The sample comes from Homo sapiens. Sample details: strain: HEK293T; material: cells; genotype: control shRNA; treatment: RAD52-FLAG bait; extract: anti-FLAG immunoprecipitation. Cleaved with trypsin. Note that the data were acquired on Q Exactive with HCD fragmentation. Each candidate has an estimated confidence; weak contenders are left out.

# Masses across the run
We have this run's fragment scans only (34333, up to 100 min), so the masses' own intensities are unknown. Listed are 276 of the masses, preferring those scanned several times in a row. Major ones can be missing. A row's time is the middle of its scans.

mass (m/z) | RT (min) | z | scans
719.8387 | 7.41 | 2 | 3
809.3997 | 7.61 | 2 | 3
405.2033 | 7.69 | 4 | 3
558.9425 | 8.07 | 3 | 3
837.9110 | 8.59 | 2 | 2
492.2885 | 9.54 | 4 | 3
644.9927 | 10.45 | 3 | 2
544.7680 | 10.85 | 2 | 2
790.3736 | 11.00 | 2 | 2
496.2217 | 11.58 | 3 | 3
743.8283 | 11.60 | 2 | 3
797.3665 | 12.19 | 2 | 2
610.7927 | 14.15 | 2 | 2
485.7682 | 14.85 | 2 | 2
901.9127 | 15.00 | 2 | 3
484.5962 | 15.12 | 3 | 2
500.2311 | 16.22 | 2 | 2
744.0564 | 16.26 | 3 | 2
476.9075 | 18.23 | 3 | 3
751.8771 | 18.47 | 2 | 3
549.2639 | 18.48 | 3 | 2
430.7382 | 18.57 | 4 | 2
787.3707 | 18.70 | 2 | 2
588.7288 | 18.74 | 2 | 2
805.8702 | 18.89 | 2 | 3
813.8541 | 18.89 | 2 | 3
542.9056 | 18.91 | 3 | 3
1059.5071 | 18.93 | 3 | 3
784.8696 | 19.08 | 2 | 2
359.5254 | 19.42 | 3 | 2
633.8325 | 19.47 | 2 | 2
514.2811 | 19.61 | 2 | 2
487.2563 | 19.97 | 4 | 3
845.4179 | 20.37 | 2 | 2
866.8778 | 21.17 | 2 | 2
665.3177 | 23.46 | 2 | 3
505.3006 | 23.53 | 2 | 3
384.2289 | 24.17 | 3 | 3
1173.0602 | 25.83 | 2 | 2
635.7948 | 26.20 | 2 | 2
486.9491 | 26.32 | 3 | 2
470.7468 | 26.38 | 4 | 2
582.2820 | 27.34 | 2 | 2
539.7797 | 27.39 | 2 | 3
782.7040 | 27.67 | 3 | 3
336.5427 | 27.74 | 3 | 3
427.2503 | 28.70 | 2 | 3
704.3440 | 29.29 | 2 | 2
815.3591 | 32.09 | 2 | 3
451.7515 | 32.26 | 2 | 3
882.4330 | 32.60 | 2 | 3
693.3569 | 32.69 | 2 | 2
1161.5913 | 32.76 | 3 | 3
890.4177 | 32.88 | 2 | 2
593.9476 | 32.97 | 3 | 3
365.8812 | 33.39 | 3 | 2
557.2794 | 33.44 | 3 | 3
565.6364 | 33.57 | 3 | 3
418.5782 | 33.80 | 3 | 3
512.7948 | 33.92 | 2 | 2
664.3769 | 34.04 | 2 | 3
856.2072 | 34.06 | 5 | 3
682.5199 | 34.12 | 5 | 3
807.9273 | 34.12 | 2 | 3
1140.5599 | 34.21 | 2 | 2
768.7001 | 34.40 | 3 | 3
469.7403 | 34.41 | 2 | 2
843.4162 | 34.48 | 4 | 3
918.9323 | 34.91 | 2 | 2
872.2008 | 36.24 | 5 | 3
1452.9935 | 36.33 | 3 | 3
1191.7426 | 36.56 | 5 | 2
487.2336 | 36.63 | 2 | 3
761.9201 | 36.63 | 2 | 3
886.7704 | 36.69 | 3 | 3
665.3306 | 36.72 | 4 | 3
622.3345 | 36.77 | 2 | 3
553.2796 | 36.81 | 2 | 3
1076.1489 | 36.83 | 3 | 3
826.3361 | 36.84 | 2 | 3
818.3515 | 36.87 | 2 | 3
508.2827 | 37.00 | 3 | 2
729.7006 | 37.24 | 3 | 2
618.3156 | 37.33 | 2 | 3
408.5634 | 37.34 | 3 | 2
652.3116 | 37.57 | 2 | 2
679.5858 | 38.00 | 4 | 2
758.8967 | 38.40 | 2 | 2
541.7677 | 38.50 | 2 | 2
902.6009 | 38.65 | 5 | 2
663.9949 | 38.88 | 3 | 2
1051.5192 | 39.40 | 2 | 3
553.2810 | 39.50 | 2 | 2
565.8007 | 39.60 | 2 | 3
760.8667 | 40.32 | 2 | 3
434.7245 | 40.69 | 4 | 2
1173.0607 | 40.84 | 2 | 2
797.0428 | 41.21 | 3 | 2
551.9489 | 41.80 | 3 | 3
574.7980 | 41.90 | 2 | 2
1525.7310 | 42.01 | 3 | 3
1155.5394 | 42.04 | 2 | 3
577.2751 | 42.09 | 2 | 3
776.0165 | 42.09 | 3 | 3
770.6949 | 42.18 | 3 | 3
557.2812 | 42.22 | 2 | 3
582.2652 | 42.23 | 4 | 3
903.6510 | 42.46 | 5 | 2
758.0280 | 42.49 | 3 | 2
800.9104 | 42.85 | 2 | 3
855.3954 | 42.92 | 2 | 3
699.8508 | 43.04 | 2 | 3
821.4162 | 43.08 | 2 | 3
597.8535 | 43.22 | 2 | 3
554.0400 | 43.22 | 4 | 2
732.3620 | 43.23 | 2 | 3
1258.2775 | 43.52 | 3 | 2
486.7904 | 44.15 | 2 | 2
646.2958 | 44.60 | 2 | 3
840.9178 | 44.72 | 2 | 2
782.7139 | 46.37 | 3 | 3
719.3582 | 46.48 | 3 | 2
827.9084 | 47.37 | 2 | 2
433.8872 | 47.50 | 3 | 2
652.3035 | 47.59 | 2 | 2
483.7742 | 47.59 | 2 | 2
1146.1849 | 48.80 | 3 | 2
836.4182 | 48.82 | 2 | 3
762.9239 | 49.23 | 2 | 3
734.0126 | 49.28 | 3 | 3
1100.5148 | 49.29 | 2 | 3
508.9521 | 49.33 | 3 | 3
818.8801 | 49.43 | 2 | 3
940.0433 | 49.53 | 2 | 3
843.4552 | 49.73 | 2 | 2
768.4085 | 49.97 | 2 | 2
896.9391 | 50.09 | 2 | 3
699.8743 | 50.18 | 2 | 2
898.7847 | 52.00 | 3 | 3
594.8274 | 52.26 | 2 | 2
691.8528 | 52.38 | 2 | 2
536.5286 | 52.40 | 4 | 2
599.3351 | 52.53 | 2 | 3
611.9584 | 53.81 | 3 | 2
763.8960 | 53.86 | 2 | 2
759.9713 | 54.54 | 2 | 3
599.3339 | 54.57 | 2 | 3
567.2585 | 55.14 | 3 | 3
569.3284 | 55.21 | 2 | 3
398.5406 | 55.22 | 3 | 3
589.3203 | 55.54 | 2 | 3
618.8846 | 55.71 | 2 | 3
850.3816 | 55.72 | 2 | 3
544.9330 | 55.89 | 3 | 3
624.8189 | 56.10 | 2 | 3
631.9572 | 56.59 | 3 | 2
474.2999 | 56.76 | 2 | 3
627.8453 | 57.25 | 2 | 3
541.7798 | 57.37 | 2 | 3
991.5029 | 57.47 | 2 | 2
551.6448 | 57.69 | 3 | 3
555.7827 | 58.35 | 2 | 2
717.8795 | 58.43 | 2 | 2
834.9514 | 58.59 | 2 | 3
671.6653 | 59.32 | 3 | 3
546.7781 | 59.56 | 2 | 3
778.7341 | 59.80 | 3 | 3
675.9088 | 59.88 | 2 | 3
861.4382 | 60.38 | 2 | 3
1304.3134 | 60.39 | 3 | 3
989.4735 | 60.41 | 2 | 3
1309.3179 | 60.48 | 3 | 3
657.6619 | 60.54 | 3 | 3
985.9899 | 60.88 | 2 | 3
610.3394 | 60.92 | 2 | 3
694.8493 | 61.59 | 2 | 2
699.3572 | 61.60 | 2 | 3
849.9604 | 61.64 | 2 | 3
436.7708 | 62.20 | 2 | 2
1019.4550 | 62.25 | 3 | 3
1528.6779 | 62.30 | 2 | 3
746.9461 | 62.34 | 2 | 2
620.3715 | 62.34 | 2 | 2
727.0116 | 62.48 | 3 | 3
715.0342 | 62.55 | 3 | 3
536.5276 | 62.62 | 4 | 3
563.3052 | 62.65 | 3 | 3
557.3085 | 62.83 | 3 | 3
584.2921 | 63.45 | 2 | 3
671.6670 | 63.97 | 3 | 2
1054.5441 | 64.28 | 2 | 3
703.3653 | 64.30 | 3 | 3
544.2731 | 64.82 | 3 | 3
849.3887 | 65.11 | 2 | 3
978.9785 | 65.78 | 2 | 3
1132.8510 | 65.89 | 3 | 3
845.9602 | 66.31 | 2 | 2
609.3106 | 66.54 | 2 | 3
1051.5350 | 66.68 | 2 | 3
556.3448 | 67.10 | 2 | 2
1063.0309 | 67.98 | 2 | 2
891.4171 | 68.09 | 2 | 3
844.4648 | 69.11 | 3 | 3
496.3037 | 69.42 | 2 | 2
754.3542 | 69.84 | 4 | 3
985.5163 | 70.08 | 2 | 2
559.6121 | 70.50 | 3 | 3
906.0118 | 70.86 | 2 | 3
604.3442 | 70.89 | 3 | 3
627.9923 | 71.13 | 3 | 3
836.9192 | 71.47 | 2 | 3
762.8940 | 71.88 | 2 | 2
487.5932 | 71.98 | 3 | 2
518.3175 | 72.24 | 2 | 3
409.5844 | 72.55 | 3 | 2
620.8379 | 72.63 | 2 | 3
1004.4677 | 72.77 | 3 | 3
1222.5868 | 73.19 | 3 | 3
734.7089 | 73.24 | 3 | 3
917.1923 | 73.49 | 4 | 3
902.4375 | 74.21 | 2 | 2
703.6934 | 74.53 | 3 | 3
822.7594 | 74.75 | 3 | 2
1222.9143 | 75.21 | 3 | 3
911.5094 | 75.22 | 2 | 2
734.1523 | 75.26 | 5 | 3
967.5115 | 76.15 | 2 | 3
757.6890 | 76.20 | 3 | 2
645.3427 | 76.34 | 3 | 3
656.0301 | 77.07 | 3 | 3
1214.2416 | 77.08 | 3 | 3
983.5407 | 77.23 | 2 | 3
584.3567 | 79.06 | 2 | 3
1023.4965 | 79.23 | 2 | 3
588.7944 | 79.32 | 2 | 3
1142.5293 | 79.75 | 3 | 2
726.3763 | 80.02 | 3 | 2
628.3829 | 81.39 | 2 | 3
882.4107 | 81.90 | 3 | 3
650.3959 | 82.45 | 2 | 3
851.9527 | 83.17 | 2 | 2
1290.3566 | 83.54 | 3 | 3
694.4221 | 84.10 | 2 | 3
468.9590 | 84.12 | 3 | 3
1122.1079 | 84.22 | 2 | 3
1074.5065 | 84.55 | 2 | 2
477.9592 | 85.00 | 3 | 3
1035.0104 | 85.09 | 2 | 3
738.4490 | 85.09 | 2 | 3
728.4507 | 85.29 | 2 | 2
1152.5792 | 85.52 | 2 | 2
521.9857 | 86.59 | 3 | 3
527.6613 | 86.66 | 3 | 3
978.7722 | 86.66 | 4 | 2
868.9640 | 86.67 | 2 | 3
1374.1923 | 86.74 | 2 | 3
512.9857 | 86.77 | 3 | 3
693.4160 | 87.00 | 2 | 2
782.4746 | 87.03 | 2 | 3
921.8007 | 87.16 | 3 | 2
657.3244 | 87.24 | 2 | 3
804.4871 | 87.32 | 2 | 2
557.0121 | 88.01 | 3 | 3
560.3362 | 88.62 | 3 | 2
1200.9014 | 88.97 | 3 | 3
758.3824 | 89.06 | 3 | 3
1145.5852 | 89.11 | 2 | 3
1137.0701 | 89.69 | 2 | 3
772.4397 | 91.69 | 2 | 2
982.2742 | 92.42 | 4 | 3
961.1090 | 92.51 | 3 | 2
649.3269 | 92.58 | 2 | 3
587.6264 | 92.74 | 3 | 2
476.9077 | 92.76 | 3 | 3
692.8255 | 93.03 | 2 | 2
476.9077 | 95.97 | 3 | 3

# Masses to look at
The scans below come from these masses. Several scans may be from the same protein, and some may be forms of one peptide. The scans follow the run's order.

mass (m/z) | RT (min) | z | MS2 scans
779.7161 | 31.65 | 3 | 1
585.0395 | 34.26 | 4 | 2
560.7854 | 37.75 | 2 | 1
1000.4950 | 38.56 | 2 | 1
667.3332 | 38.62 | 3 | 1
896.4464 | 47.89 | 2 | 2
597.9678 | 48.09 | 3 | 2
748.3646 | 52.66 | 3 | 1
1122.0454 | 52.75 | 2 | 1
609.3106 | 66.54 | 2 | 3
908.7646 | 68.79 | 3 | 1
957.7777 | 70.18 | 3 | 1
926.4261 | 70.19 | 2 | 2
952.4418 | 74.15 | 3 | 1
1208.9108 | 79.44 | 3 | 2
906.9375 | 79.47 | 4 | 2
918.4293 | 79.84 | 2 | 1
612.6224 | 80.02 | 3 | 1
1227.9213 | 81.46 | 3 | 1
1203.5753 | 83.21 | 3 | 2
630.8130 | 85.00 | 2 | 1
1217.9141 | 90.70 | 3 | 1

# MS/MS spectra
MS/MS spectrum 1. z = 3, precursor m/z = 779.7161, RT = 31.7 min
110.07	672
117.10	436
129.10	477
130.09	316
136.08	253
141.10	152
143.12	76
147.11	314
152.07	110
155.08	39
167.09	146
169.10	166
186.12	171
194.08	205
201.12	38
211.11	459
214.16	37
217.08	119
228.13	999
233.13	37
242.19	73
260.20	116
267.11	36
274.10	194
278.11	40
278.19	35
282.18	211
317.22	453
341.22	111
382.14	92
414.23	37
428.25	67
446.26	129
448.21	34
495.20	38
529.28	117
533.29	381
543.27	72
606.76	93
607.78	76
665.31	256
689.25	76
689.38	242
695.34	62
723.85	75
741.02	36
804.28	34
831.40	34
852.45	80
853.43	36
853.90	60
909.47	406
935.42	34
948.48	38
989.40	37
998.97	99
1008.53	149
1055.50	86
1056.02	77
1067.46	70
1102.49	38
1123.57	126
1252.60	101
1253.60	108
Interpreted peaks:
  147.11 y1+ +K
  260.20 y2+ +L
  317.22 y3+ +G
  446.26 y4+ +E
  533.29 y5+ +S
  689.38 y7+ +GV
  852.45 y8+ +Y
  909.47 y9+ +G
  1008.53 y10+ +V
  1123.57 y11+ +D
  1252.60 y12+ +E
  695.34 y13++ +H
  998.97 y18++
  1055.50 y19++ +L
  228.13 b2+ +VQ
  341.22 b3+ +L
  948.48 b8+
  543.27 b9++ +H
  665.31 b11++ +ED
  129.10 y1-H2O+
  130.09 y1-NH3+
  242.19 y2-H2O+
  428.25 y4-H2O+
  211.11 b2-NH3+
  217.08 SE internal
  267.11 HE internal
  274.10 SEG internal
  278.11 GYG internal
  382.14 HED internal
  414.23 LK(+57.02)D internal
  110.07 imm(H)
  136.08 imm(Y)
  1253.60 y12+ iso1
Potential peptides:
1. VQLK(+57.02)DGSYHEDVGYGVSEGLK: 0.35
2. VQLKD(+57.02)GSYHEDVGYGVSEGLK: 0.25
3. VQLKDGSYH(+57.02)EDVGYGVSEGLK: 0.15
4. other: 0.25
Too few site-determining ions to place the modification firmly.

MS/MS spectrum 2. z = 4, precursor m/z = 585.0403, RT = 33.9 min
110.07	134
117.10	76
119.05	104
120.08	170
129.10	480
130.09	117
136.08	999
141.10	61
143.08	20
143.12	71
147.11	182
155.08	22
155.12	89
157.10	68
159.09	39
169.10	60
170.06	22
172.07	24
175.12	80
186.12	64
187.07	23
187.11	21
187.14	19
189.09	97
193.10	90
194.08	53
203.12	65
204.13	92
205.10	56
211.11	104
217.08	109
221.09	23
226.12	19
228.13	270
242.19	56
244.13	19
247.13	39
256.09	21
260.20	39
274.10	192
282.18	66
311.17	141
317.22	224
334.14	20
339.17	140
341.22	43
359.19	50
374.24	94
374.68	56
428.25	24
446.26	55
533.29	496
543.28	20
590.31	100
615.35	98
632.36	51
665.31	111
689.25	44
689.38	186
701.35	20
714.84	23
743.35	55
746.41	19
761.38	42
Interpreted peaks:
  147.11 y1+ +K
  260.20 y2+ +L
  317.22 y3+ +G
  446.26 y4+ +E
  533.29 y5+ +S
  632.36 y6+ +V
  689.38 y7+ +G
  228.13 b2+ +VQ
  341.22 b3+ +L
  665.31 b11++
  714.84 b12++ +V
  743.35 b13++ +G
  129.10 y1-H2O+
  130.09 y1-NH3+
  242.19 y2-H2O+
  428.25 y4-H2O+
  211.11 b2-NH3+
  157.10 VG internal
  169.10 VS-H2O internal
  187.07 EG internal
  187.11 VS internal
  189.09 SE-CO internal
  193.10 GY-CO internal
  217.08 SE internal
  221.09 GY internal
  244.13 KD internal
  256.09 SEG-H2O internal
  274.10 SEG internal
  110.07 imm(H)
  136.08 imm(Y)
Potential peptides:
1. VQLKDGSYH(+57.02)EDVGYGVSEGLK: 0.40
2. VQLK(+57.02)DGSYHEDVGYGVSEGLK: 0.10
3. VQLKD(+57.02)GSYHEDVGYGVSEGLK: 0.10
4. VQLKDGSYHED(+57.02)VGYGVSEGLK: 0.05
5. other: 0.35
Too few site-determining ions to place the modification firmly.

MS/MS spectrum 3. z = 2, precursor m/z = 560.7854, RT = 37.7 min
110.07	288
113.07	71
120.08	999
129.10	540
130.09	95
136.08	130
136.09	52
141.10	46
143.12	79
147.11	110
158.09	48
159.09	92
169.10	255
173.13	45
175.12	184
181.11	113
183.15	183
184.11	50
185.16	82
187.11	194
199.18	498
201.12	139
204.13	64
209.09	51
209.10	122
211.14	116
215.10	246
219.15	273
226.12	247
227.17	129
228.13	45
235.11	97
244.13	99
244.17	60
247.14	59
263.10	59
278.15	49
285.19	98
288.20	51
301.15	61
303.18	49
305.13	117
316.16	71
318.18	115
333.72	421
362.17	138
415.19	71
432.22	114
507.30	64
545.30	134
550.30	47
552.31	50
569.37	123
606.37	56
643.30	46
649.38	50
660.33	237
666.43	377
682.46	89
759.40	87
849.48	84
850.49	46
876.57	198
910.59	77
Interpreted peaks:
  147.11 y1+ +K
  204.13 y2+ +G
  318.18 y3+ +N
  432.22 y4+ +N
  545.30 y5+ +L
  660.33 y6+ +D
  759.40 y7+ +V
  215.10 b2+ +VD
  362.17 b3+ +F
  129.10 y1-H2O+
  130.09 y1-NH3+
  301.15 y3-NH3+
  415.19 y4-NH3+
  643.30 y6-NH3+
  187.11 a2+
  120.08 imm(F)
Potential peptides:
1. VDFVDLNNGK: 0.99

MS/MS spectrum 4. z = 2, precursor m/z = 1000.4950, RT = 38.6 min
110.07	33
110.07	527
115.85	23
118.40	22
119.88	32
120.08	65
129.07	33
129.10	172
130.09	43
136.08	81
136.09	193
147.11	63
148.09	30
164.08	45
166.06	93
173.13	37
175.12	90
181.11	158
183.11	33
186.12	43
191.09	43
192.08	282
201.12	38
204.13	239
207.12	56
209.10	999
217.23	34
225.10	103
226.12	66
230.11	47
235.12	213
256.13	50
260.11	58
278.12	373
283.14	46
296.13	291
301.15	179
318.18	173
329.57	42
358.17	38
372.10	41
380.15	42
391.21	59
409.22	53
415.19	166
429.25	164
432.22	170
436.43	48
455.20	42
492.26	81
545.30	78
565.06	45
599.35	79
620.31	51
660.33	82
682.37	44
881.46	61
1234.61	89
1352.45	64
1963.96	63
Relative to scan 3, this peptide measures about 879.42 Da heavier. Shared peaks include that scan's y1+, y2+, y3+, y4+, y5+ and y6+.
Interpreted peaks:
  147.11 y1+ +K
  204.13 y2+ +G
  318.18 y3+ +N
  432.22 y4+ +N
  545.30 y5+ +L
  660.33 y6+ +D
  1234.61 y11+
  209.10 b2+ +AH
  296.13 b3+ +S
  409.22 b4+ +I
  129.10 y1-H2O+
  130.09 y1-NH3+
  186.12 y2-H2O+
  301.15 y3-NH3+
  415.19 y4-NH3+
  191.09 b2-H2O+
  278.12 b3-H2O+
  391.21 b4-H2O+
  492.26 b5-H2O+
  620.31 b6-H2O+
  181.11 a2+
  173.13 SI-CO internal
  183.11 SI-H2O internal
  201.12 SI internal
  225.10 HS internal
  230.11 TQ internal
  358.17 TQQ internal
  110.07 imm(H)
  120.08 imm(F)
Potential peptides:
1. AHSITQQNVDFVDLNNGK: 0.99

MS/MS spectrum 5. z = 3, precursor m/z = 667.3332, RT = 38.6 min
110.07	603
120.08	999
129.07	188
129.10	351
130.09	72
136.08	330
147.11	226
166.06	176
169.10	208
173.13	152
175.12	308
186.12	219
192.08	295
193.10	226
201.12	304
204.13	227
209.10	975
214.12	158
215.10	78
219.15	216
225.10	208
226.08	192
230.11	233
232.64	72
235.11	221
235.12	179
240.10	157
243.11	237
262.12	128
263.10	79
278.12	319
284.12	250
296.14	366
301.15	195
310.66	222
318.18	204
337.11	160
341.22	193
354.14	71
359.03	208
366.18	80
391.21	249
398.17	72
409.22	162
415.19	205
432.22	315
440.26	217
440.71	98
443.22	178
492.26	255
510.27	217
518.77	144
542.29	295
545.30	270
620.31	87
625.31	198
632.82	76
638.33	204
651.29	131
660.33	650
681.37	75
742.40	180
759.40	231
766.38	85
Same neutral mass as scan 4, at another charge and at about the same time. The peaks in common include scan 4's b3+, b4+, y1+, y2+, y3+, y4+, y5+ and y6+.
Interpreted peaks:
  147.11 y1+ +K
  204.13 y2+ +G
  318.18 y3+ +N
  432.22 y4+ +N
  545.30 y5+ +L
  660.33 y6+ +D
  759.40 y7+ +V
  209.10 b2+ +AH
  296.14 b3+ +S
  409.22 b4+ +I
  510.27 b5+ +T
  638.33 b6+ +Q
  766.38 b7+ +Q
  440.71 b8++ +N
  129.10 y1-H2O+
  130.09 y1-NH3+
  186.12 y2-H2O+
  301.15 y3-NH3+
  415.19 y4-NH3+
  278.12 b3-H2O+
  391.21 b4-H2O+
  620.31 b6-H2O+
  310.66 b6-H2O++
  173.13 SI-CO internal
  201.12 SI internal
  214.12 NV internal
  215.10 VD internal
  225.10 HS internal
  230.11 TQ internal
  235.11 DF-CO internal
  243.11 QN internal
  263.10 DF internal
  110.07 imm(H)
  120.08 imm(F)
Potential peptides:
1. AHSITQQNVDFVDLNNGK: 0.99

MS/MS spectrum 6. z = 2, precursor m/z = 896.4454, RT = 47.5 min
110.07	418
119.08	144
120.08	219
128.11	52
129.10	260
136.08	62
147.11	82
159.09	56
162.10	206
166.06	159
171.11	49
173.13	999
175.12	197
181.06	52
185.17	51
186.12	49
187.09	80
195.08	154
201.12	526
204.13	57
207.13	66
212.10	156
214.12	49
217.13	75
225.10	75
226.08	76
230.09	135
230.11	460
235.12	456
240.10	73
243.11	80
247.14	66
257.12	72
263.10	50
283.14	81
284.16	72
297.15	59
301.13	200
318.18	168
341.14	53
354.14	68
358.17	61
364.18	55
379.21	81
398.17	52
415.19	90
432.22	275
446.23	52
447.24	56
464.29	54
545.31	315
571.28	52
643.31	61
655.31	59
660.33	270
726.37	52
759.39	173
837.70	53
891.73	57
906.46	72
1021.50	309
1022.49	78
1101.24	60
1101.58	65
Relative to scan 4, this peptide measures about 208.10 Da lighter. Shared peaks include that scan's y1+, y2+, y3+, y4+, y5+ and y6+. Moved by the same mass: that scan's b4+ to 201.12 (b2+ here).
Interpreted peaks:
  147.11 y1+ +K
  204.13 y2+ +G
  318.18 y3+ +N
  432.22 y4+ +N
  545.31 y5+ +L
  660.33 y6+ +D
  759.39 y7+ +V
  906.46 y8+ +F
  1021.50 y9+ +D
  201.12 b2+ +SI
  129.10 y1-H2O+
  186.12 y2-H2O+
  415.19 y4-NH3+
  643.31 y6-NH3+
  284.16 b3-H2O+
  655.31 b6-NH3+
  173.13 a2+
  212.10 TQ-H2O internal
  214.12 NV internal
  230.11 TQ internal
  243.11 QN internal
  247.14 FV internal
  257.12 QQ internal
  358.17 TQQ internal
  120.08 imm(F)
Potential peptides:
1. SITQQNVDFVDLNNGK: 0.99

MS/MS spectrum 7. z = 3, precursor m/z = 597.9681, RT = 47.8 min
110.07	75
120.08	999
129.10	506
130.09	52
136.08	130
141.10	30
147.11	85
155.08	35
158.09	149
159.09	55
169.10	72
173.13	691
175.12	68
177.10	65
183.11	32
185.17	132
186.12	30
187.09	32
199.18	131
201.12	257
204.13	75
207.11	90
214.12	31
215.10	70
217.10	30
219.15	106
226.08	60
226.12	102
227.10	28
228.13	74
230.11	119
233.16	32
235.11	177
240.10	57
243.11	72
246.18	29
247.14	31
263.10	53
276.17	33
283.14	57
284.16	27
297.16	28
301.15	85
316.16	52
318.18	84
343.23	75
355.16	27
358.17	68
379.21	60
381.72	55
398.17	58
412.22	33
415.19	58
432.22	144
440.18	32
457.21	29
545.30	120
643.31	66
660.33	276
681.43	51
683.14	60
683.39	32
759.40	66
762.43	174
Same neutral mass as scan 6, in a different charge state and at about the same time. Shared peaks include that scan's b2+, y1+, y2+, y3+, y4+, y5+, y6+ and y7+.
Interpreted peaks:
  147.11 y1+ +K
  204.13 y2+ +G
  318.18 y3+ +N
  432.22 y4+ +N
  545.30 y5+ +L
  660.33 y6+ +D
  759.40 y7+ +V
  201.12 b2+ +SI
  129.10 y1-H2O+
  130.09 y1-NH3+
  186.12 y2-H2O+
  301.15 y3-NH3+
  415.19 y4-NH3+
  643.31 y6-NH3+
  183.11 b2-H2O+
  284.16 b3-H2O+
  412.22 b4-H2O+
  173.13 a2+
  214.12 NV internal
  215.10 VD internal
  219.15 FV-CO internal
  228.13 LN internal
  230.11 TQ internal
  243.11 QN internal
  247.14 FV internal
  263.10 DF internal
  358.17 TQQ internal
  457.21 QNVD internal
  120.08 imm(F)
Potential peptides:
1. SITQQNVDFVDLNNGK: 0.99

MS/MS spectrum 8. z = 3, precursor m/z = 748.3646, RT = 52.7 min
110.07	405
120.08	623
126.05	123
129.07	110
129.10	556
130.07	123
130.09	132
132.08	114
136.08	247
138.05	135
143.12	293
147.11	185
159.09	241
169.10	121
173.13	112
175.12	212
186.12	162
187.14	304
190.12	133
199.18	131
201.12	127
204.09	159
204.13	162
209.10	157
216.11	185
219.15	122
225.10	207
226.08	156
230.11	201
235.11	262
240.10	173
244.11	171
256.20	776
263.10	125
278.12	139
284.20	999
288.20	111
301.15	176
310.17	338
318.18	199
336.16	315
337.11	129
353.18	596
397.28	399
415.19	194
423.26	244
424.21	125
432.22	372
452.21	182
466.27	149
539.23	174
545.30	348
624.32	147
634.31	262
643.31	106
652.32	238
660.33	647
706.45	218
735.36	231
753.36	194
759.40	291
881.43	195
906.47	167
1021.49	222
Against scan 5, this peptide measures about 243.09 Da heavier. Shared peaks include scan 5's y1+, y2+, y3+, y4+, y5+, y6+ and y7+. Moved by the same mass: scan 5's b2+ to 452.21 (b4+ here), b3+ to 539.23 (b5+ here), b4+ to 652.32 (b6+ here), b5+ to 753.36 (b7+ here), b6+ to 881.43 (b8+ here).
Interpreted peaks:
  147.11 y1+ +K
  204.13 y2+ +G
  318.18 y3+ +N
  432.22 y4+ +N
  545.30 y5+ +L
  660.33 y6+ +D
  759.40 y7+ +V
  906.47 y8+ +F
  1021.49 y9+ +D
  244.11 b2+ +GW
  452.21 b4+ +AH
  539.23 b5+ +S
  652.32 b6+ +I
  753.36 b7+ +T
  881.43 b8+ +Q
  129.10 y1-H2O+
  130.09 y1-NH3+
  186.12 y2-H2O+
  301.15 y3-NH3+
  415.19 y4-NH3+
  643.31 y6-NH3+
  634.31 b6-H2O+
  735.36 b7-H2O+
  216.11 a2+
  424.21 a4+
  624.32 a6+
  173.13 SI-CO internal
  201.12 SI internal
  209.10 AH internal
  225.10 HS internal
  230.11 TQ internal
  235.11 DF-CO internal
  263.10 DF internal
  110.07 imm(H)
  120.08 imm(F)
  159.09 imm(W)
Potential peptides:
1. GWAHSITQQNVDFVDLNNGK: 0.99

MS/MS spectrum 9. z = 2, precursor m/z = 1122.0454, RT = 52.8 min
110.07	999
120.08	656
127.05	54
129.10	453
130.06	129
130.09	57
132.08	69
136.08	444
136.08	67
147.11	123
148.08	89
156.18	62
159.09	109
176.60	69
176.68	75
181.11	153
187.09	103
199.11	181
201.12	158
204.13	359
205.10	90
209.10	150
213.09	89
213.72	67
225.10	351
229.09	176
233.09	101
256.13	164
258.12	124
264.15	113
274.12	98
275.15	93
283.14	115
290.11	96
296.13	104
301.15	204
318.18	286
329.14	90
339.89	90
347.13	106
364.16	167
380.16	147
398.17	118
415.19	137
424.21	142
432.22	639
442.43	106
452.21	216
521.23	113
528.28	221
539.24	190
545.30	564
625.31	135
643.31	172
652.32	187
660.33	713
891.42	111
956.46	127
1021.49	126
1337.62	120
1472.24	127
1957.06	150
Same neutral mass as scan 8, at another charge and at about the same time. Shared peaks include scan 8's b6+, y1+, y2+, y3+, y4+, y5+, y6+ and y9+.
Interpreted peaks:
  147.11 y1+ +K
  204.13 y2+ +G
  318.18 y3+ +N
  432.22 y4+ +N
  545.30 y5+ +L
  660.33 y6+ +D
  1021.49 y9+ +DFV
  452.21 b4+
  539.24 b5+ +S
  652.32 b6+ +I
  1337.62 b12+
  129.10 y1-H2O+
  130.09 y1-NH3+
  301.15 y3-NH3+
  415.19 y4-NH3+
  528.28 y5-NH3+
  643.31 y6-NH3+
  956.46 y17-NH3++
  521.23 b5-H2O+
  424.21 a4+
  181.11 AH-CO internal
  201.12 SI internal
  209.10 AH internal
  225.10 HS internal
  229.09 NN internal
  258.12 WA internal
  110.07 imm(H)
  120.08 imm(F)
  159.09 imm(W)
Potential peptides:
1. GWAHSITQQNVDFVDLNNGK: 0.99

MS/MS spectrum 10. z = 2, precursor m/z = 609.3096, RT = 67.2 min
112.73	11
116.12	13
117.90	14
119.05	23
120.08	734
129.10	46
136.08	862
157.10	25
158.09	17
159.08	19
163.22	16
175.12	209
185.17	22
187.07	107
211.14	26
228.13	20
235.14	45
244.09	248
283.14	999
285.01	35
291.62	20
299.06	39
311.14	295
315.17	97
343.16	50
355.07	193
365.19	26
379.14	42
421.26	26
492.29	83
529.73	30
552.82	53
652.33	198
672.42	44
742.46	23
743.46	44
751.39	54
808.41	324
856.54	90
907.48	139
Interpreted peaks:
  175.12 y1+ +R
  421.26 y3+ +FV
  492.29 y4+ +A
  652.33 y5+ +C(+57.02)
  751.39 y6+ +V
  808.41 y7+ +G
  907.48 y8+ +V
  311.14 b2+ +FY
  158.09 y1-NH3+
  283.14 a2+
  129.10 VG-CO internal
  157.10 VG internal
  379.14 C(+57.02)AF internal
  120.08 imm(F)
  136.08 imm(Y)
Potential peptides:
1. FYVGVC(+57.02)AFVR: 0.99

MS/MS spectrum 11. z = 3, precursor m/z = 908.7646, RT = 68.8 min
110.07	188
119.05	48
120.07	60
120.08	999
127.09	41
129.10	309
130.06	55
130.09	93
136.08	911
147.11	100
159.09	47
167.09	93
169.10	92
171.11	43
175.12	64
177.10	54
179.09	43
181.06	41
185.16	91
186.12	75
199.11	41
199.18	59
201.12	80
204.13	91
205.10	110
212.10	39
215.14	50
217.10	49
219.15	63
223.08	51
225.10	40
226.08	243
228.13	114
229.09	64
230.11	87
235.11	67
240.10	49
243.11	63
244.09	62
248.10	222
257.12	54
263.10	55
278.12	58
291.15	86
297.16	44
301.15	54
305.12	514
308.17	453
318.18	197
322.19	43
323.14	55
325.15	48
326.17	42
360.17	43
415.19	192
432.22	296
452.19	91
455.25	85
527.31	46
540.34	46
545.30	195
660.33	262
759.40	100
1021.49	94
Against scan 9, this peptide measures about 481.20 Da heavier. Recurring here: scan 9's y1+, y2+, y3+, y4+, y5+, y6+ and y9+.
Interpreted peaks:
  147.11 y1+ +K
  204.13 y2+ +G
  318.18 y3+ +N
  432.22 y4+ +N
  545.30 y5+ +L
  660.33 y6+ +D
  759.40 y7+ +V
  1021.49 y9+ +DF
  205.10 b2+ +FG
  129.10 y1-H2O+
  130.09 y1-NH3+
  186.12 y2-H2O+
  301.15 y3-NH3+
  415.19 y4-NH3+
  177.10 a2+
  201.12 SI internal
  212.10 TQ-H2O internal
  215.14 IT internal
  225.10 HS internal
  228.13 LN internal
  229.09 NN internal
  230.11 TQ internal
  235.11 DF-CO internal
  243.11 QN internal
  257.12 QQ internal
  263.10 DF internal
  278.12 YN internal
  110.07 imm(H)
  120.08 imm(F)
  136.08 imm(Y)
  159.09 imm(W)
Potential peptides:
1. FGYNGWAHSITQQNVDFVDLNNGK: 0.90

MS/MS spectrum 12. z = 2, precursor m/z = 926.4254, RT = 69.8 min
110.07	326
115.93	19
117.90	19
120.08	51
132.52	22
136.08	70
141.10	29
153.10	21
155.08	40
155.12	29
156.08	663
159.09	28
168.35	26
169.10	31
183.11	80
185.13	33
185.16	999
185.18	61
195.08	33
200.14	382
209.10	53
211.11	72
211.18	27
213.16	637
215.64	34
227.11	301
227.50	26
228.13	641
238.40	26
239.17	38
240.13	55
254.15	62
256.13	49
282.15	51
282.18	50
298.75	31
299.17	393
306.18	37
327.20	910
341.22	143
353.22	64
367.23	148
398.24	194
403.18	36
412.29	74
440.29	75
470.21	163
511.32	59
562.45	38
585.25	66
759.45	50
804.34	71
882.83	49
Interpreted peaks:
  156.08 y1+ +H
  227.11 y2+ +A
  470.21 y4+ +GW
  804.34 y7+ +GYN
  213.16 b2+ +VI
  327.20 b3+ +N
  440.29 b4+ +L
  511.32 b5+ +A
  209.10 y2-H2O+
  185.16 a2+
  412.29 a4+
  185.13 LA internal
  200.14 IN-CO internal
  228.13 IN internal
  299.17 NLA internal
  341.22 INL internal
  110.07 imm(H)
  120.08 imm(F)
  136.08 imm(Y)
  159.09 imm(W)
Potential peptides:
1. VINLANEM(+15.99)FGYNGWAH: 0.99

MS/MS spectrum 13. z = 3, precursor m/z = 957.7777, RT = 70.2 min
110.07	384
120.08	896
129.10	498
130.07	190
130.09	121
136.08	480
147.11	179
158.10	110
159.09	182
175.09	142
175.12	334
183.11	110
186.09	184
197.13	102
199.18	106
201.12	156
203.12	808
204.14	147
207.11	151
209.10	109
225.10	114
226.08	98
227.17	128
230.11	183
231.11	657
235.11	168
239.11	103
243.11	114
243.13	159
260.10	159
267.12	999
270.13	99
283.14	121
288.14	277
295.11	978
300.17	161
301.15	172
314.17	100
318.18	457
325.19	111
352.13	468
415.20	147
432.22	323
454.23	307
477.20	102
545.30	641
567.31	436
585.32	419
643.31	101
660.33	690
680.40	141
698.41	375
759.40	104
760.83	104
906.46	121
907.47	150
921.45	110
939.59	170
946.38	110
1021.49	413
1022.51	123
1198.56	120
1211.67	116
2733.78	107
Against scan 11, the neutral mass is about 147.04 Da heavier. Shared peaks include that scan's y1+, y2+, y3+, y4+, y5+, y6+ and y7+. Shifted by that mass: that scan's b2+ to 352.13 (b3+ here).
Interpreted peaks:
  147.11 y1+ +K
  204.14 y2+ +G
  318.18 y3+ +N
  432.22 y4+ +N
  545.30 y5+ +L
  660.33 y6+ +D
  759.40 y7+ +V
  906.46 y8+ +F
  295.11 b2+ +M(+15.99)F
  352.13 b3+ +G
  129.10 y1-H2O+
  130.09 y1-NH3+
  301.15 y3-NH3+
  415.20 y4-NH3+
  643.31 y6-NH3+
  231.11 b2-CH4SO+
  288.14 b3-CH4SO+
  267.12 a2+
  183.11 SI-H2O internal
  201.12 SI internal
  209.10 AH internal
  225.10 HS internal
  230.11 TQ internal
  243.11 QN internal
  477.20 DFVD internal
  110.07 imm(H)
  120.08 imm(F)
  136.08 imm(Y)
  159.09 imm(W)
Potential peptides:
1. M(+15.99)FGYNGWAHSITQQNVDFVDLNNGK: 0.90

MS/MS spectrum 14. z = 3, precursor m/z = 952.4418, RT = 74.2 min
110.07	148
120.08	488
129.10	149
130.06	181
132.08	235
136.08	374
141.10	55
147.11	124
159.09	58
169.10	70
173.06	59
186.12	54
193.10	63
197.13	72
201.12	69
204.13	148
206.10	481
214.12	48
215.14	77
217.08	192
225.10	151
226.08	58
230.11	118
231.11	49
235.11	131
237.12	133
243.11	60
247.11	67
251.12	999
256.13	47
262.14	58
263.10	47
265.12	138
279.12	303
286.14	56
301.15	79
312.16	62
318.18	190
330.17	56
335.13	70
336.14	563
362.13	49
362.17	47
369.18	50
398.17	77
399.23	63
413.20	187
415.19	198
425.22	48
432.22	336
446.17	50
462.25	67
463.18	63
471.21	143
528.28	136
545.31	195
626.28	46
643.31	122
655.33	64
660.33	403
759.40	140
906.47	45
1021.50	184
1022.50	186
Against scan 13, this peptide measures about 16.01 Da lighter. Recurring here: that scan's y1+, y2+, y3+, y4+, y5+, y6+, y7+ and y8+.
Interpreted peaks:
  147.11 y1+ +K
  204.13 y2+ +G
  318.18 y3+ +N
  432.22 y4+ +N
  545.31 y5+ +L
  660.33 y6+ +D
  759.40 y7+ +V
  906.47 y8+ +F
  1021.50 y9+ +D
  279.12 b2+ +MF
  336.14 b3+ +G
  129.10 y1-H2O+
  186.12 y2-H2O+
  301.15 y3-NH3+
  415.19 y4-NH3+
  528.28 y5-NH3+
  643.31 y6-NH3+
  251.12 a2+
  197.13 IT-H2O internal
  201.12 SI internal
  214.12 NV internal
  215.14 IT internal
  225.10 HS internal
  230.11 TQ internal
  235.11 DF-CO internal
  243.11 QN internal
  263.10 DF internal
  110.07 imm(H)
  120.08 imm(F)
  136.08 imm(Y)
  159.09 imm(W)
  1022.50 y9+ iso1
Potential peptides:
1. MFGYNGWAHSITQQNVDFVDLNNGK: 0.90

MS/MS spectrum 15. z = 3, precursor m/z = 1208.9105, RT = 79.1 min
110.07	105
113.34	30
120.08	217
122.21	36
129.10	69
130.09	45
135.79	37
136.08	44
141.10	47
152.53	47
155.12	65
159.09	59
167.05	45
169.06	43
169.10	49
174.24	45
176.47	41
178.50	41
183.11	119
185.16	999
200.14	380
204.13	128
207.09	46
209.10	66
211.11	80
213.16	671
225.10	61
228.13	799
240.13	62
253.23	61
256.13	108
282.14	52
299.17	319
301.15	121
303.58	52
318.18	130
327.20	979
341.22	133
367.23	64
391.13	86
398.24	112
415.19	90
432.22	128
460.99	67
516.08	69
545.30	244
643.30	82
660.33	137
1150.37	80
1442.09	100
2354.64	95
Relative to scan 13, this peptide measures about 753.40 Da heavier. Recurring here: that scan's y2+, y3+, y4+, y5+ and y6+.
Interpreted peaks:
  204.13 y2+ +GK
  318.18 y3+ +N
  432.22 y4+ +N
  545.30 y5+ +L
  660.33 y6+ +D
  213.16 b2+ +VI
  327.20 b3+ +N
  129.10 y1-H2O+
  130.09 y1-NH3+
  301.15 y3-NH3+
  415.19 y4-NH3+
  643.30 y6-NH3+
  185.16 a2+
  200.14 IN-CO internal
  209.10 AH internal
  225.10 HS internal
  228.13 IN internal
  299.17 NLA internal
  341.22 INL internal
  391.13 NEM(+15.99) internal
  110.07 imm(H)
  120.08 imm(F)
  136.08 imm(Y)
  159.09 imm(W)
Potential peptides:
1. VINLANEM(+15.99)FGYNGWAHSITQQNVDFVDLNNGK: 0.60
2. other: 0.40

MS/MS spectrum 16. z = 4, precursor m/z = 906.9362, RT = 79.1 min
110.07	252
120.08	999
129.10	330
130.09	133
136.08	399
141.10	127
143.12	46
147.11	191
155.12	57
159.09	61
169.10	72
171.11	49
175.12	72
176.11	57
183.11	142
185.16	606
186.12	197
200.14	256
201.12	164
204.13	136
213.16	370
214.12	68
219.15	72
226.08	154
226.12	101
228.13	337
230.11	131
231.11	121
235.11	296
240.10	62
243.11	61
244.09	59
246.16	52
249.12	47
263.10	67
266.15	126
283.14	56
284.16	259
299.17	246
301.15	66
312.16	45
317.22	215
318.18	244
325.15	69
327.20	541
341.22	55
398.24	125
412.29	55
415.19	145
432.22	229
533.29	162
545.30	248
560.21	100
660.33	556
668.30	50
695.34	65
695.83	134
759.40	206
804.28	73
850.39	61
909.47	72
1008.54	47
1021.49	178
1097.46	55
Compared with scan 13, the neutral mass is about 753.40 Da heavier. Shared peaks include that scan's y1+, y2+, y3+, y4+, y5+, y6+ and y7+.
Interpreted peaks:
  147.11 y1+ +K
  204.13 y2+ +G
  318.18 y3+ +N
  432.22 y4+ +N
  545.30 y5+ +L
  660.33 y6+ +D
  759.40 y7+ +V
  1021.49 y9+ +DF
  213.16 b2+ +VI
  327.20 b3+ +N
  129.10 y1-H2O+
  130.09 y1-NH3+
  186.12 y2-H2O+
  301.15 y3-NH3+
  415.19 y4-NH3+
  185.16 a2+
  183.11 SI-H2O internal
  200.14 IN-CO internal
  201.12 SI internal
  214.12 NV internal
  226.08 NE-H2O internal
  228.13 IN internal
  230.11 TQ internal
  235.11 DF-CO internal
  243.11 QN internal
  244.09 NE internal
  263.10 DF internal
  299.17 NLA internal
  341.22 INL internal
  110.07 imm(H)
  120.08 imm(F)
  136.08 imm(Y)
  159.09 imm(W)
Potential peptides:
1. VINLANEM(+15.99)FGYNGWAHSITQQNVDFVDLNNGK: 0.90

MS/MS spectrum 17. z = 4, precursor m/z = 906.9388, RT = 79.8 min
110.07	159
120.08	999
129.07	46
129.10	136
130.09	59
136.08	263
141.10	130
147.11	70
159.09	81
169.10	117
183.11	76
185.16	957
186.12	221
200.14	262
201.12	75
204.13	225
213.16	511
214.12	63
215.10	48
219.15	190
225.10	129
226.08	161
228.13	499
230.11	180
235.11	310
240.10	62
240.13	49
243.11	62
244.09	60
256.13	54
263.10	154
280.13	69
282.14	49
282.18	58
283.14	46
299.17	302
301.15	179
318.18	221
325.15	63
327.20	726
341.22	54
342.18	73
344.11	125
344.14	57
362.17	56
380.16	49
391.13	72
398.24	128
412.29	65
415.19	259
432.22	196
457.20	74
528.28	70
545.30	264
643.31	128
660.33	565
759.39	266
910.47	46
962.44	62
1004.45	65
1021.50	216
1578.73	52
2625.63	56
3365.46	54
The same precursor as scan 16. Recurring here: scan 16's y1+, y2+, y3+, y4+, y5+, y6+, y7+ and y9+.
Interpreted peaks:
  147.11 y1+ +K
  204.13 y2+ +G
  318.18 y3+ +N
  432.22 y4+ +N
  545.30 y5+ +L
  660.33 y6+ +D
  759.39 y7+ +V
  1021.50 y9+ +DF
  213.16 b2+ +VI
  327.20 b3+ +N
  129.10 y1-H2O+
  130.09 y1-NH3+
  186.12 y2-H2O+
  301.15 y3-NH3+
  415.19 y4-NH3+
  528.28 y5-NH3+
  643.31 y6-NH3+
  185.16 a2+
  183.11 SI-H2O internal
  200.14 IN-CO internal
  201.12 SI internal
  214.12 NV internal
  215.10 VD internal
  225.10 HS internal
  226.08 NE-H2O internal
  228.13 IN internal
  230.11 TQ internal
  235.11 DF-CO internal
  243.11 QN internal
  244.09 NE internal
  263.10 DF internal
  299.17 NLA internal
  341.22 INL internal
  342.18 QNV internal
  362.17 VDF internal
  391.13 NEM(+15.99) internal
  110.07 imm(H)
  120.08 imm(F)
  136.08 imm(Y)
  159.09 imm(W)
Potential peptides:
1. VINLANEM(+15.99)FGYNGWAHSITQQNVDFVDLNNGK: 0.90

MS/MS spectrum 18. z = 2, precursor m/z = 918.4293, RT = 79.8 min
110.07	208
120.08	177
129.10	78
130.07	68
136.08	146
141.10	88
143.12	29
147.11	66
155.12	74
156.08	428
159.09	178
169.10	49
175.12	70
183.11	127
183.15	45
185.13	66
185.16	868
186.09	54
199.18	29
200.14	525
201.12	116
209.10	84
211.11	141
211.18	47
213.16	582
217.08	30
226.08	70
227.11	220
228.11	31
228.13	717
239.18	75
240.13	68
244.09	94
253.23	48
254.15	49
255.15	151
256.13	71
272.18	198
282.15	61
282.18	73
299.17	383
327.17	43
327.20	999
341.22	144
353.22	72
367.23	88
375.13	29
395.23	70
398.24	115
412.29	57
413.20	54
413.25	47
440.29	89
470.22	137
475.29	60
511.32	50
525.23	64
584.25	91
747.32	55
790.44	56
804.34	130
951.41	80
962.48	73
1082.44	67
Compared with scan 12, the neutral mass is about 15.99 Da lighter. Shared peaks include scan 12's b2+, b3+, b4+, b5+, y1+, y2+, y4+ and y7+.
Interpreted peaks:
  156.08 y1+ +H
  227.11 y2+ +A
  413.20 y3+ +W
  470.22 y4+ +G
  584.25 y5+ +N
  747.32 y6+ +Y
  804.34 y7+ +G
  951.41 y8+ +F
  1082.44 y9+ +M
  213.16 b2+ +VI
  327.20 b3+ +N
  440.29 b4+ +L
  511.32 b5+ +A
  209.10 y2-H2O+
  185.16 a2+
  412.29 a4+
  185.13 LA internal
  186.09 AN internal
  200.14 IN-CO internal
  226.08 NE-H2O internal
  228.13 IN internal
  244.09 NE internal
  299.17 NLA internal
  341.22 INL internal
  375.13 NEM internal
  110.07 imm(H)
  120.08 imm(F)
  136.08 imm(Y)
  159.09 imm(W)
Potential peptides:
1. VINLANEMFGYNGWAH: 0.99

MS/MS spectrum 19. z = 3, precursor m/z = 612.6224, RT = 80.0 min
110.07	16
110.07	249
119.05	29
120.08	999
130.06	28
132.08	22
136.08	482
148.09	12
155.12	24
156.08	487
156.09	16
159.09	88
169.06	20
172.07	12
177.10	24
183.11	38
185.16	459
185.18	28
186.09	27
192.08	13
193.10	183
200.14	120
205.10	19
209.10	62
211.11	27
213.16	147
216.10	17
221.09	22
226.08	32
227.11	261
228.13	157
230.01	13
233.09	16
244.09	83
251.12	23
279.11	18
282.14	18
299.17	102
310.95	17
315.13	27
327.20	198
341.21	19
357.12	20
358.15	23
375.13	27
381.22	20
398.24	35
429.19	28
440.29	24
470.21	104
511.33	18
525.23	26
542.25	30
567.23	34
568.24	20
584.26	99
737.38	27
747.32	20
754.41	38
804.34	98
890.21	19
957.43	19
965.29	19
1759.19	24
The same neutral mass as scan 18, at another charge and at about the same time. Shared peaks include that scan's b3+, b4+, y1+, y2+, y4+, y5+, y6+ and y7+.
Interpreted peaks:
  156.08 y1+ +H
  227.11 y2+ +A
  470.21 y4+ +GW
  584.26 y5+ +N
  747.32 y6+ +Y
  804.34 y7+ +G
  213.16 b2+ +VI
  327.20 b3+ +N
  440.29 b4+ +L
  754.41 b7+ +ANE
  209.10 y2-H2O+
  567.23 y5-NH3+
  737.38 b7-NH3+
  185.16 a2+
  172.07 NG internal
  177.10 FG-CO internal
  186.09 AN internal
  193.10 GY-CO internal
  200.14 IN-CO internal
  205.10 FG internal
  216.10 NE-CO internal
  221.09 GY internal
  226.08 NE-H2O internal
  228.13 IN internal
  244.09 NE internal
  251.12 MF-CO internal
  279.11 MF internal
  299.17 NLA internal
  315.13 ANE internal
  341.21 INL internal
  358.15 NGW internal
  429.19 NGWA internal
  110.07 imm(H)
  120.08 imm(F)
  136.08 imm(Y)
  159.09 imm(W)
Potential peptides:
1. VINLANEMFGYNGWAH: 0.99

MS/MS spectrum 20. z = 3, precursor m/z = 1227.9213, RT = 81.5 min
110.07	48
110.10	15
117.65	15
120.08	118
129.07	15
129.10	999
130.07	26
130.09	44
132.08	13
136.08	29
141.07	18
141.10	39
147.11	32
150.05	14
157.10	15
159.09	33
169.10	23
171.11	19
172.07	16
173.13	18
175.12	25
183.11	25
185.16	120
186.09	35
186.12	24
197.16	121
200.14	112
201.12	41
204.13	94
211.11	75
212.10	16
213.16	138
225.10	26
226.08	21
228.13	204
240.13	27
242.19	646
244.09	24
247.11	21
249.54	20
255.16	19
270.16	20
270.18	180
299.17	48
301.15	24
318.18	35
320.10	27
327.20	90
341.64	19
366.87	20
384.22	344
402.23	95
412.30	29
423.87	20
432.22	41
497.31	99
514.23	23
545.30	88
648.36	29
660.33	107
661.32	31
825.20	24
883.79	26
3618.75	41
Interpreted peaks:
  147.11 y1+ +K
  204.13 y2+ +G
  318.18 y3+ +N
  432.22 y4+ +N
  545.30 y5+ +L
  660.33 y6+ +D
  157.10 b1+ +(+57.02)-V
  270.18 b2+ +I
  384.22 b3+ +N
  497.31 b4+ +L
  130.09 y1-NH3+
  186.12 y2-H2O+
  301.15 y3-NH3+
  129.10 a1+
  242.19 a2+
  172.07 NG internal
  173.13 SI-CO internal
  183.11 SI-H2O internal
  186.09 AN internal
  200.14 IN-CO internal
  201.12 SI internal
  225.10 HS internal
  226.08 NE-H2O internal
  228.13 IN internal
  244.09 NE internal
  299.17 NLA internal
  110.07 imm(H)
  120.08 imm(F)
  136.08 imm(Y)
  159.09 imm(W)
Potential peptides:
1. (+57.02)-VINLANEM(+15.99)FGYNGWAHSITQQNVDFVDLNNGK: 0.35
2. other: 0.65

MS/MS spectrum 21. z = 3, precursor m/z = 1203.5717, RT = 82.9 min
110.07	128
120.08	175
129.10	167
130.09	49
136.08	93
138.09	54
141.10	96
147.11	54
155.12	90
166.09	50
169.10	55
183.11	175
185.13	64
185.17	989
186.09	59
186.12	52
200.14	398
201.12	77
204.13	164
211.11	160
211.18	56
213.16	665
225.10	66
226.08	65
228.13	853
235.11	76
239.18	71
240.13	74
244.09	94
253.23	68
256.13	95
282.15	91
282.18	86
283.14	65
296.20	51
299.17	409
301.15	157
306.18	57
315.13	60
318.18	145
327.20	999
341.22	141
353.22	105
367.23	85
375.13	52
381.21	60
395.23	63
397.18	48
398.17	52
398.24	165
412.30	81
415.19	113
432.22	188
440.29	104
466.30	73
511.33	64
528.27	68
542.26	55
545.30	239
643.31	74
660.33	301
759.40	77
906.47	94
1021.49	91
Compared with scan 16, this peptide measures about 16.02 Da lighter. Recurring here: that scan's y1+, y2+, y3+, y4+, y5+, y6+, y7+ and y9+.
Interpreted peaks:
  147.11 y1+ +K
  204.13 y2+ +G
  318.18 y3+ +N
  432.22 y4+ +N
  545.30 y5+ +L
  660.33 y6+ +D
  759.40 y7+ +V
  906.47 y8+ +F
  1021.49 y9+ +D
  213.16 b2+ +VI
  327.20 b3+ +N
  440.29 b4+ +L
  511.33 b5+ +A
  129.10 y1-H2O+
  130.09 y1-NH3+
  186.12 y2-H2O+
  301.15 y3-NH3+
  415.19 y4-NH3+
  528.27 y5-NH3+
  643.31 y6-NH3+
  185.17 a2+
  183.11 SI-H2O internal
  185.13 LA internal
  186.09 AN internal
  200.14 IN-CO internal
  201.12 SI internal
  225.10 HS internal
  226.08 NE-H2O internal
  228.13 IN internal
  244.09 NE internal
  299.17 NLA internal
  315.13 ANE internal
  341.22 INL internal
  375.13 NEM internal
  110.07 imm(H)
  120.08 imm(F)
  136.08 imm(Y)
Potential peptides:
1. VINLANEMFGYNGWAHSITQQNVDFVDLNNGK: 0.90

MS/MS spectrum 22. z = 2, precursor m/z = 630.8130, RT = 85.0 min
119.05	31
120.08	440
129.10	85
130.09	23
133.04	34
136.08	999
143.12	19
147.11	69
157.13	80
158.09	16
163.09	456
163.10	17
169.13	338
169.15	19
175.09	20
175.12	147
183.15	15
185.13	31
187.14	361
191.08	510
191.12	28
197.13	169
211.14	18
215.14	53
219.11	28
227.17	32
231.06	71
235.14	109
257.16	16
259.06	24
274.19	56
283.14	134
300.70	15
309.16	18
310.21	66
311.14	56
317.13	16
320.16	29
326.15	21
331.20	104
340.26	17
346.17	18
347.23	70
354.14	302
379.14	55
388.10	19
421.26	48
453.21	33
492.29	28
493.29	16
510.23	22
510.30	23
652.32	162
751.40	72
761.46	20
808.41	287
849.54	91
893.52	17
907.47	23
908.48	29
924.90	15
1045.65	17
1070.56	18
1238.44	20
Compared with scan 10, this peptide measures about 43.01 Da heavier. Recurring here: that scan's y1+, y3+, y4+, y5+, y6+, y7+ and y8+. Shifted by that mass: that scan's b2+ to 354.14.
Interpreted peaks:
  175.12 y1+ +R
  274.19 y2+ +V
  421.26 y3+ +F
  492.29 y4+ +A
  652.32 y5+ +C(+57.02)
  751.40 y6+ +V
  808.41 y7+ +G
  907.47 y8+ +V
  1070.56 y9+ +Y
  191.08 b1+ +(+43.01)-F
  354.14 b2+ +Y
  453.21 b3+ +V
  510.23 b4+ +G
  158.09 y1-NH3+
  257.16 y2-NH3+
  163.09 a1+
  326.15 a2+
  191.12 AF-CO internal
  219.11 AF internal
  317.13 GVC(+57.02) internal
  320.16 YVG internal
  379.14 C(+57.02)AF internal
  120.08 imm(F)
  133.04 imm(C(cam))
  136.08 imm(Y)
Potential peptides:
1. (+43.01)-FYVGVC(+57.02)AFVR: 0.90

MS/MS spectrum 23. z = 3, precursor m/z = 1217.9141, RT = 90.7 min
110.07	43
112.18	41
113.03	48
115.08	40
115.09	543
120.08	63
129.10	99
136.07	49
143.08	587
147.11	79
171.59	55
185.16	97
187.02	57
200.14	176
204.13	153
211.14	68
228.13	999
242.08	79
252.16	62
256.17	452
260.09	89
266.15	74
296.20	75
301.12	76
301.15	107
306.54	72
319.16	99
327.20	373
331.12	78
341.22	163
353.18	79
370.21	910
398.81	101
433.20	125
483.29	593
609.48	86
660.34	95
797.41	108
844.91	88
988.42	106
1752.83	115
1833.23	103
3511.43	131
Interpreted peaks:
  147.11 y1+ +K
  204.13 y2+ +G
  660.34 y6+
  143.08 b1+ +(+43.01)-V
  256.17 b2+ +I
  370.21 b3+ +N
  483.29 b4+ +L
  797.41 b7+ +ANE
  129.10 y1-H2O+
  301.15 y3-NH3+
  353.18 b3-NH3+
  115.09 a1+
  200.14 IN-CO internal
  228.13 IN internal
  341.22 INL internal
  110.07 imm(H)
  120.08 imm(F)
  136.07 imm(Y)
Potential peptides:
1. (+43.01)-VINLANEMFGYNGWAHSITQQNVDFVDLNNGK: 0.40
2. other: 0.60

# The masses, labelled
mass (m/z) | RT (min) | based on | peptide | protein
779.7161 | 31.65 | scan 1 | VQLK(+57.02)DGSYHEDVGYGVSEGLK (only a guess) | RAD52, if the peptide is right
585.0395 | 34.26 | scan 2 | VQLKDGSYH(+57.02)EDVGYGVSEGLK (only a guess) | RAD52, if the peptide is right
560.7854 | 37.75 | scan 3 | VDFVDLNNGK | RAD52
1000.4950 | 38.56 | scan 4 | AHSITQQNVDFVDLNNGK | RAD52
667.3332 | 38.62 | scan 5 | AHSITQQNVDFVDLNNGK | RAD52
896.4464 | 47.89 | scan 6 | SITQQNVDFVDLNNGK | RAD52
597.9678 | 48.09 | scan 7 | SITQQNVDFVDLNNGK | RAD52
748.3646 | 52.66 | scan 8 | GWAHSITQQNVDFVDLNNGK | RAD52
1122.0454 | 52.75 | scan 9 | GWAHSITQQNVDFVDLNNGK | RAD52
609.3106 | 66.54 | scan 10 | FYVGVC(+57.02)AFVR | RAD52
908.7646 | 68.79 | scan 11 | FGYNGWAHSITQQNVDFVDLNNGK | RAD52
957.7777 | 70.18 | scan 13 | M(+15.99)FGYNGWAHSITQQNVDFVDLNNGK | RAD52
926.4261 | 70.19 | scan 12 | VINLANEM(+15.99)FGYNGWAH | RAD52
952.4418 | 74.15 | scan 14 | MFGYNGWAHSITQQNVDFVDLNNGK | RAD52
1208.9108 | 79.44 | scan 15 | VINLANEM(+15.99)FGYNGWAHSITQQNVDFVDLNNGK (uncertain) | RAD52, if the peptide is right
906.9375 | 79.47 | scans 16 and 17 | VINLANEM(+15.99)FGYNGWAHSITQQNVDFVDLNNGK | RAD52
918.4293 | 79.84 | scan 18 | VINLANEMFGYNGWAH | RAD52
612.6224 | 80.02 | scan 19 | VINLANEMFGYNGWAH | RAD52
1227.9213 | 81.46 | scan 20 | (+57.02)-VINLANEM(+15.99)FGYNGWAHSITQQNVDFVDLNNGK (only a guess) | RAD52, if the peptide is right
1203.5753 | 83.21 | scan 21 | VINLANEMFGYNGWAHSITQQNVDFVDLNNGK | RAD52
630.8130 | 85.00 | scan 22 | (+43.01)-FYVGVC(+57.02)AFVR | RAD52
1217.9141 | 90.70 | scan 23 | (+43.01)-VINLANEMFGYNGWAHSITQQNVDFVDLNNGK (only a guess) | RAD52, if the peptide is right

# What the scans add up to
- Scans 3, 4, 5, 6, 7, 8, 9, 10, 11, 12, 13, 14, 16, 17, 18, 19, 21 and 22: 9 peptides of DNA repair protein RAD52 homolog (RAD52, P43351). These scans cover residues 71-112 of its 418 residues. Scans 1, 2, 15, 20 and 23 may belong here too.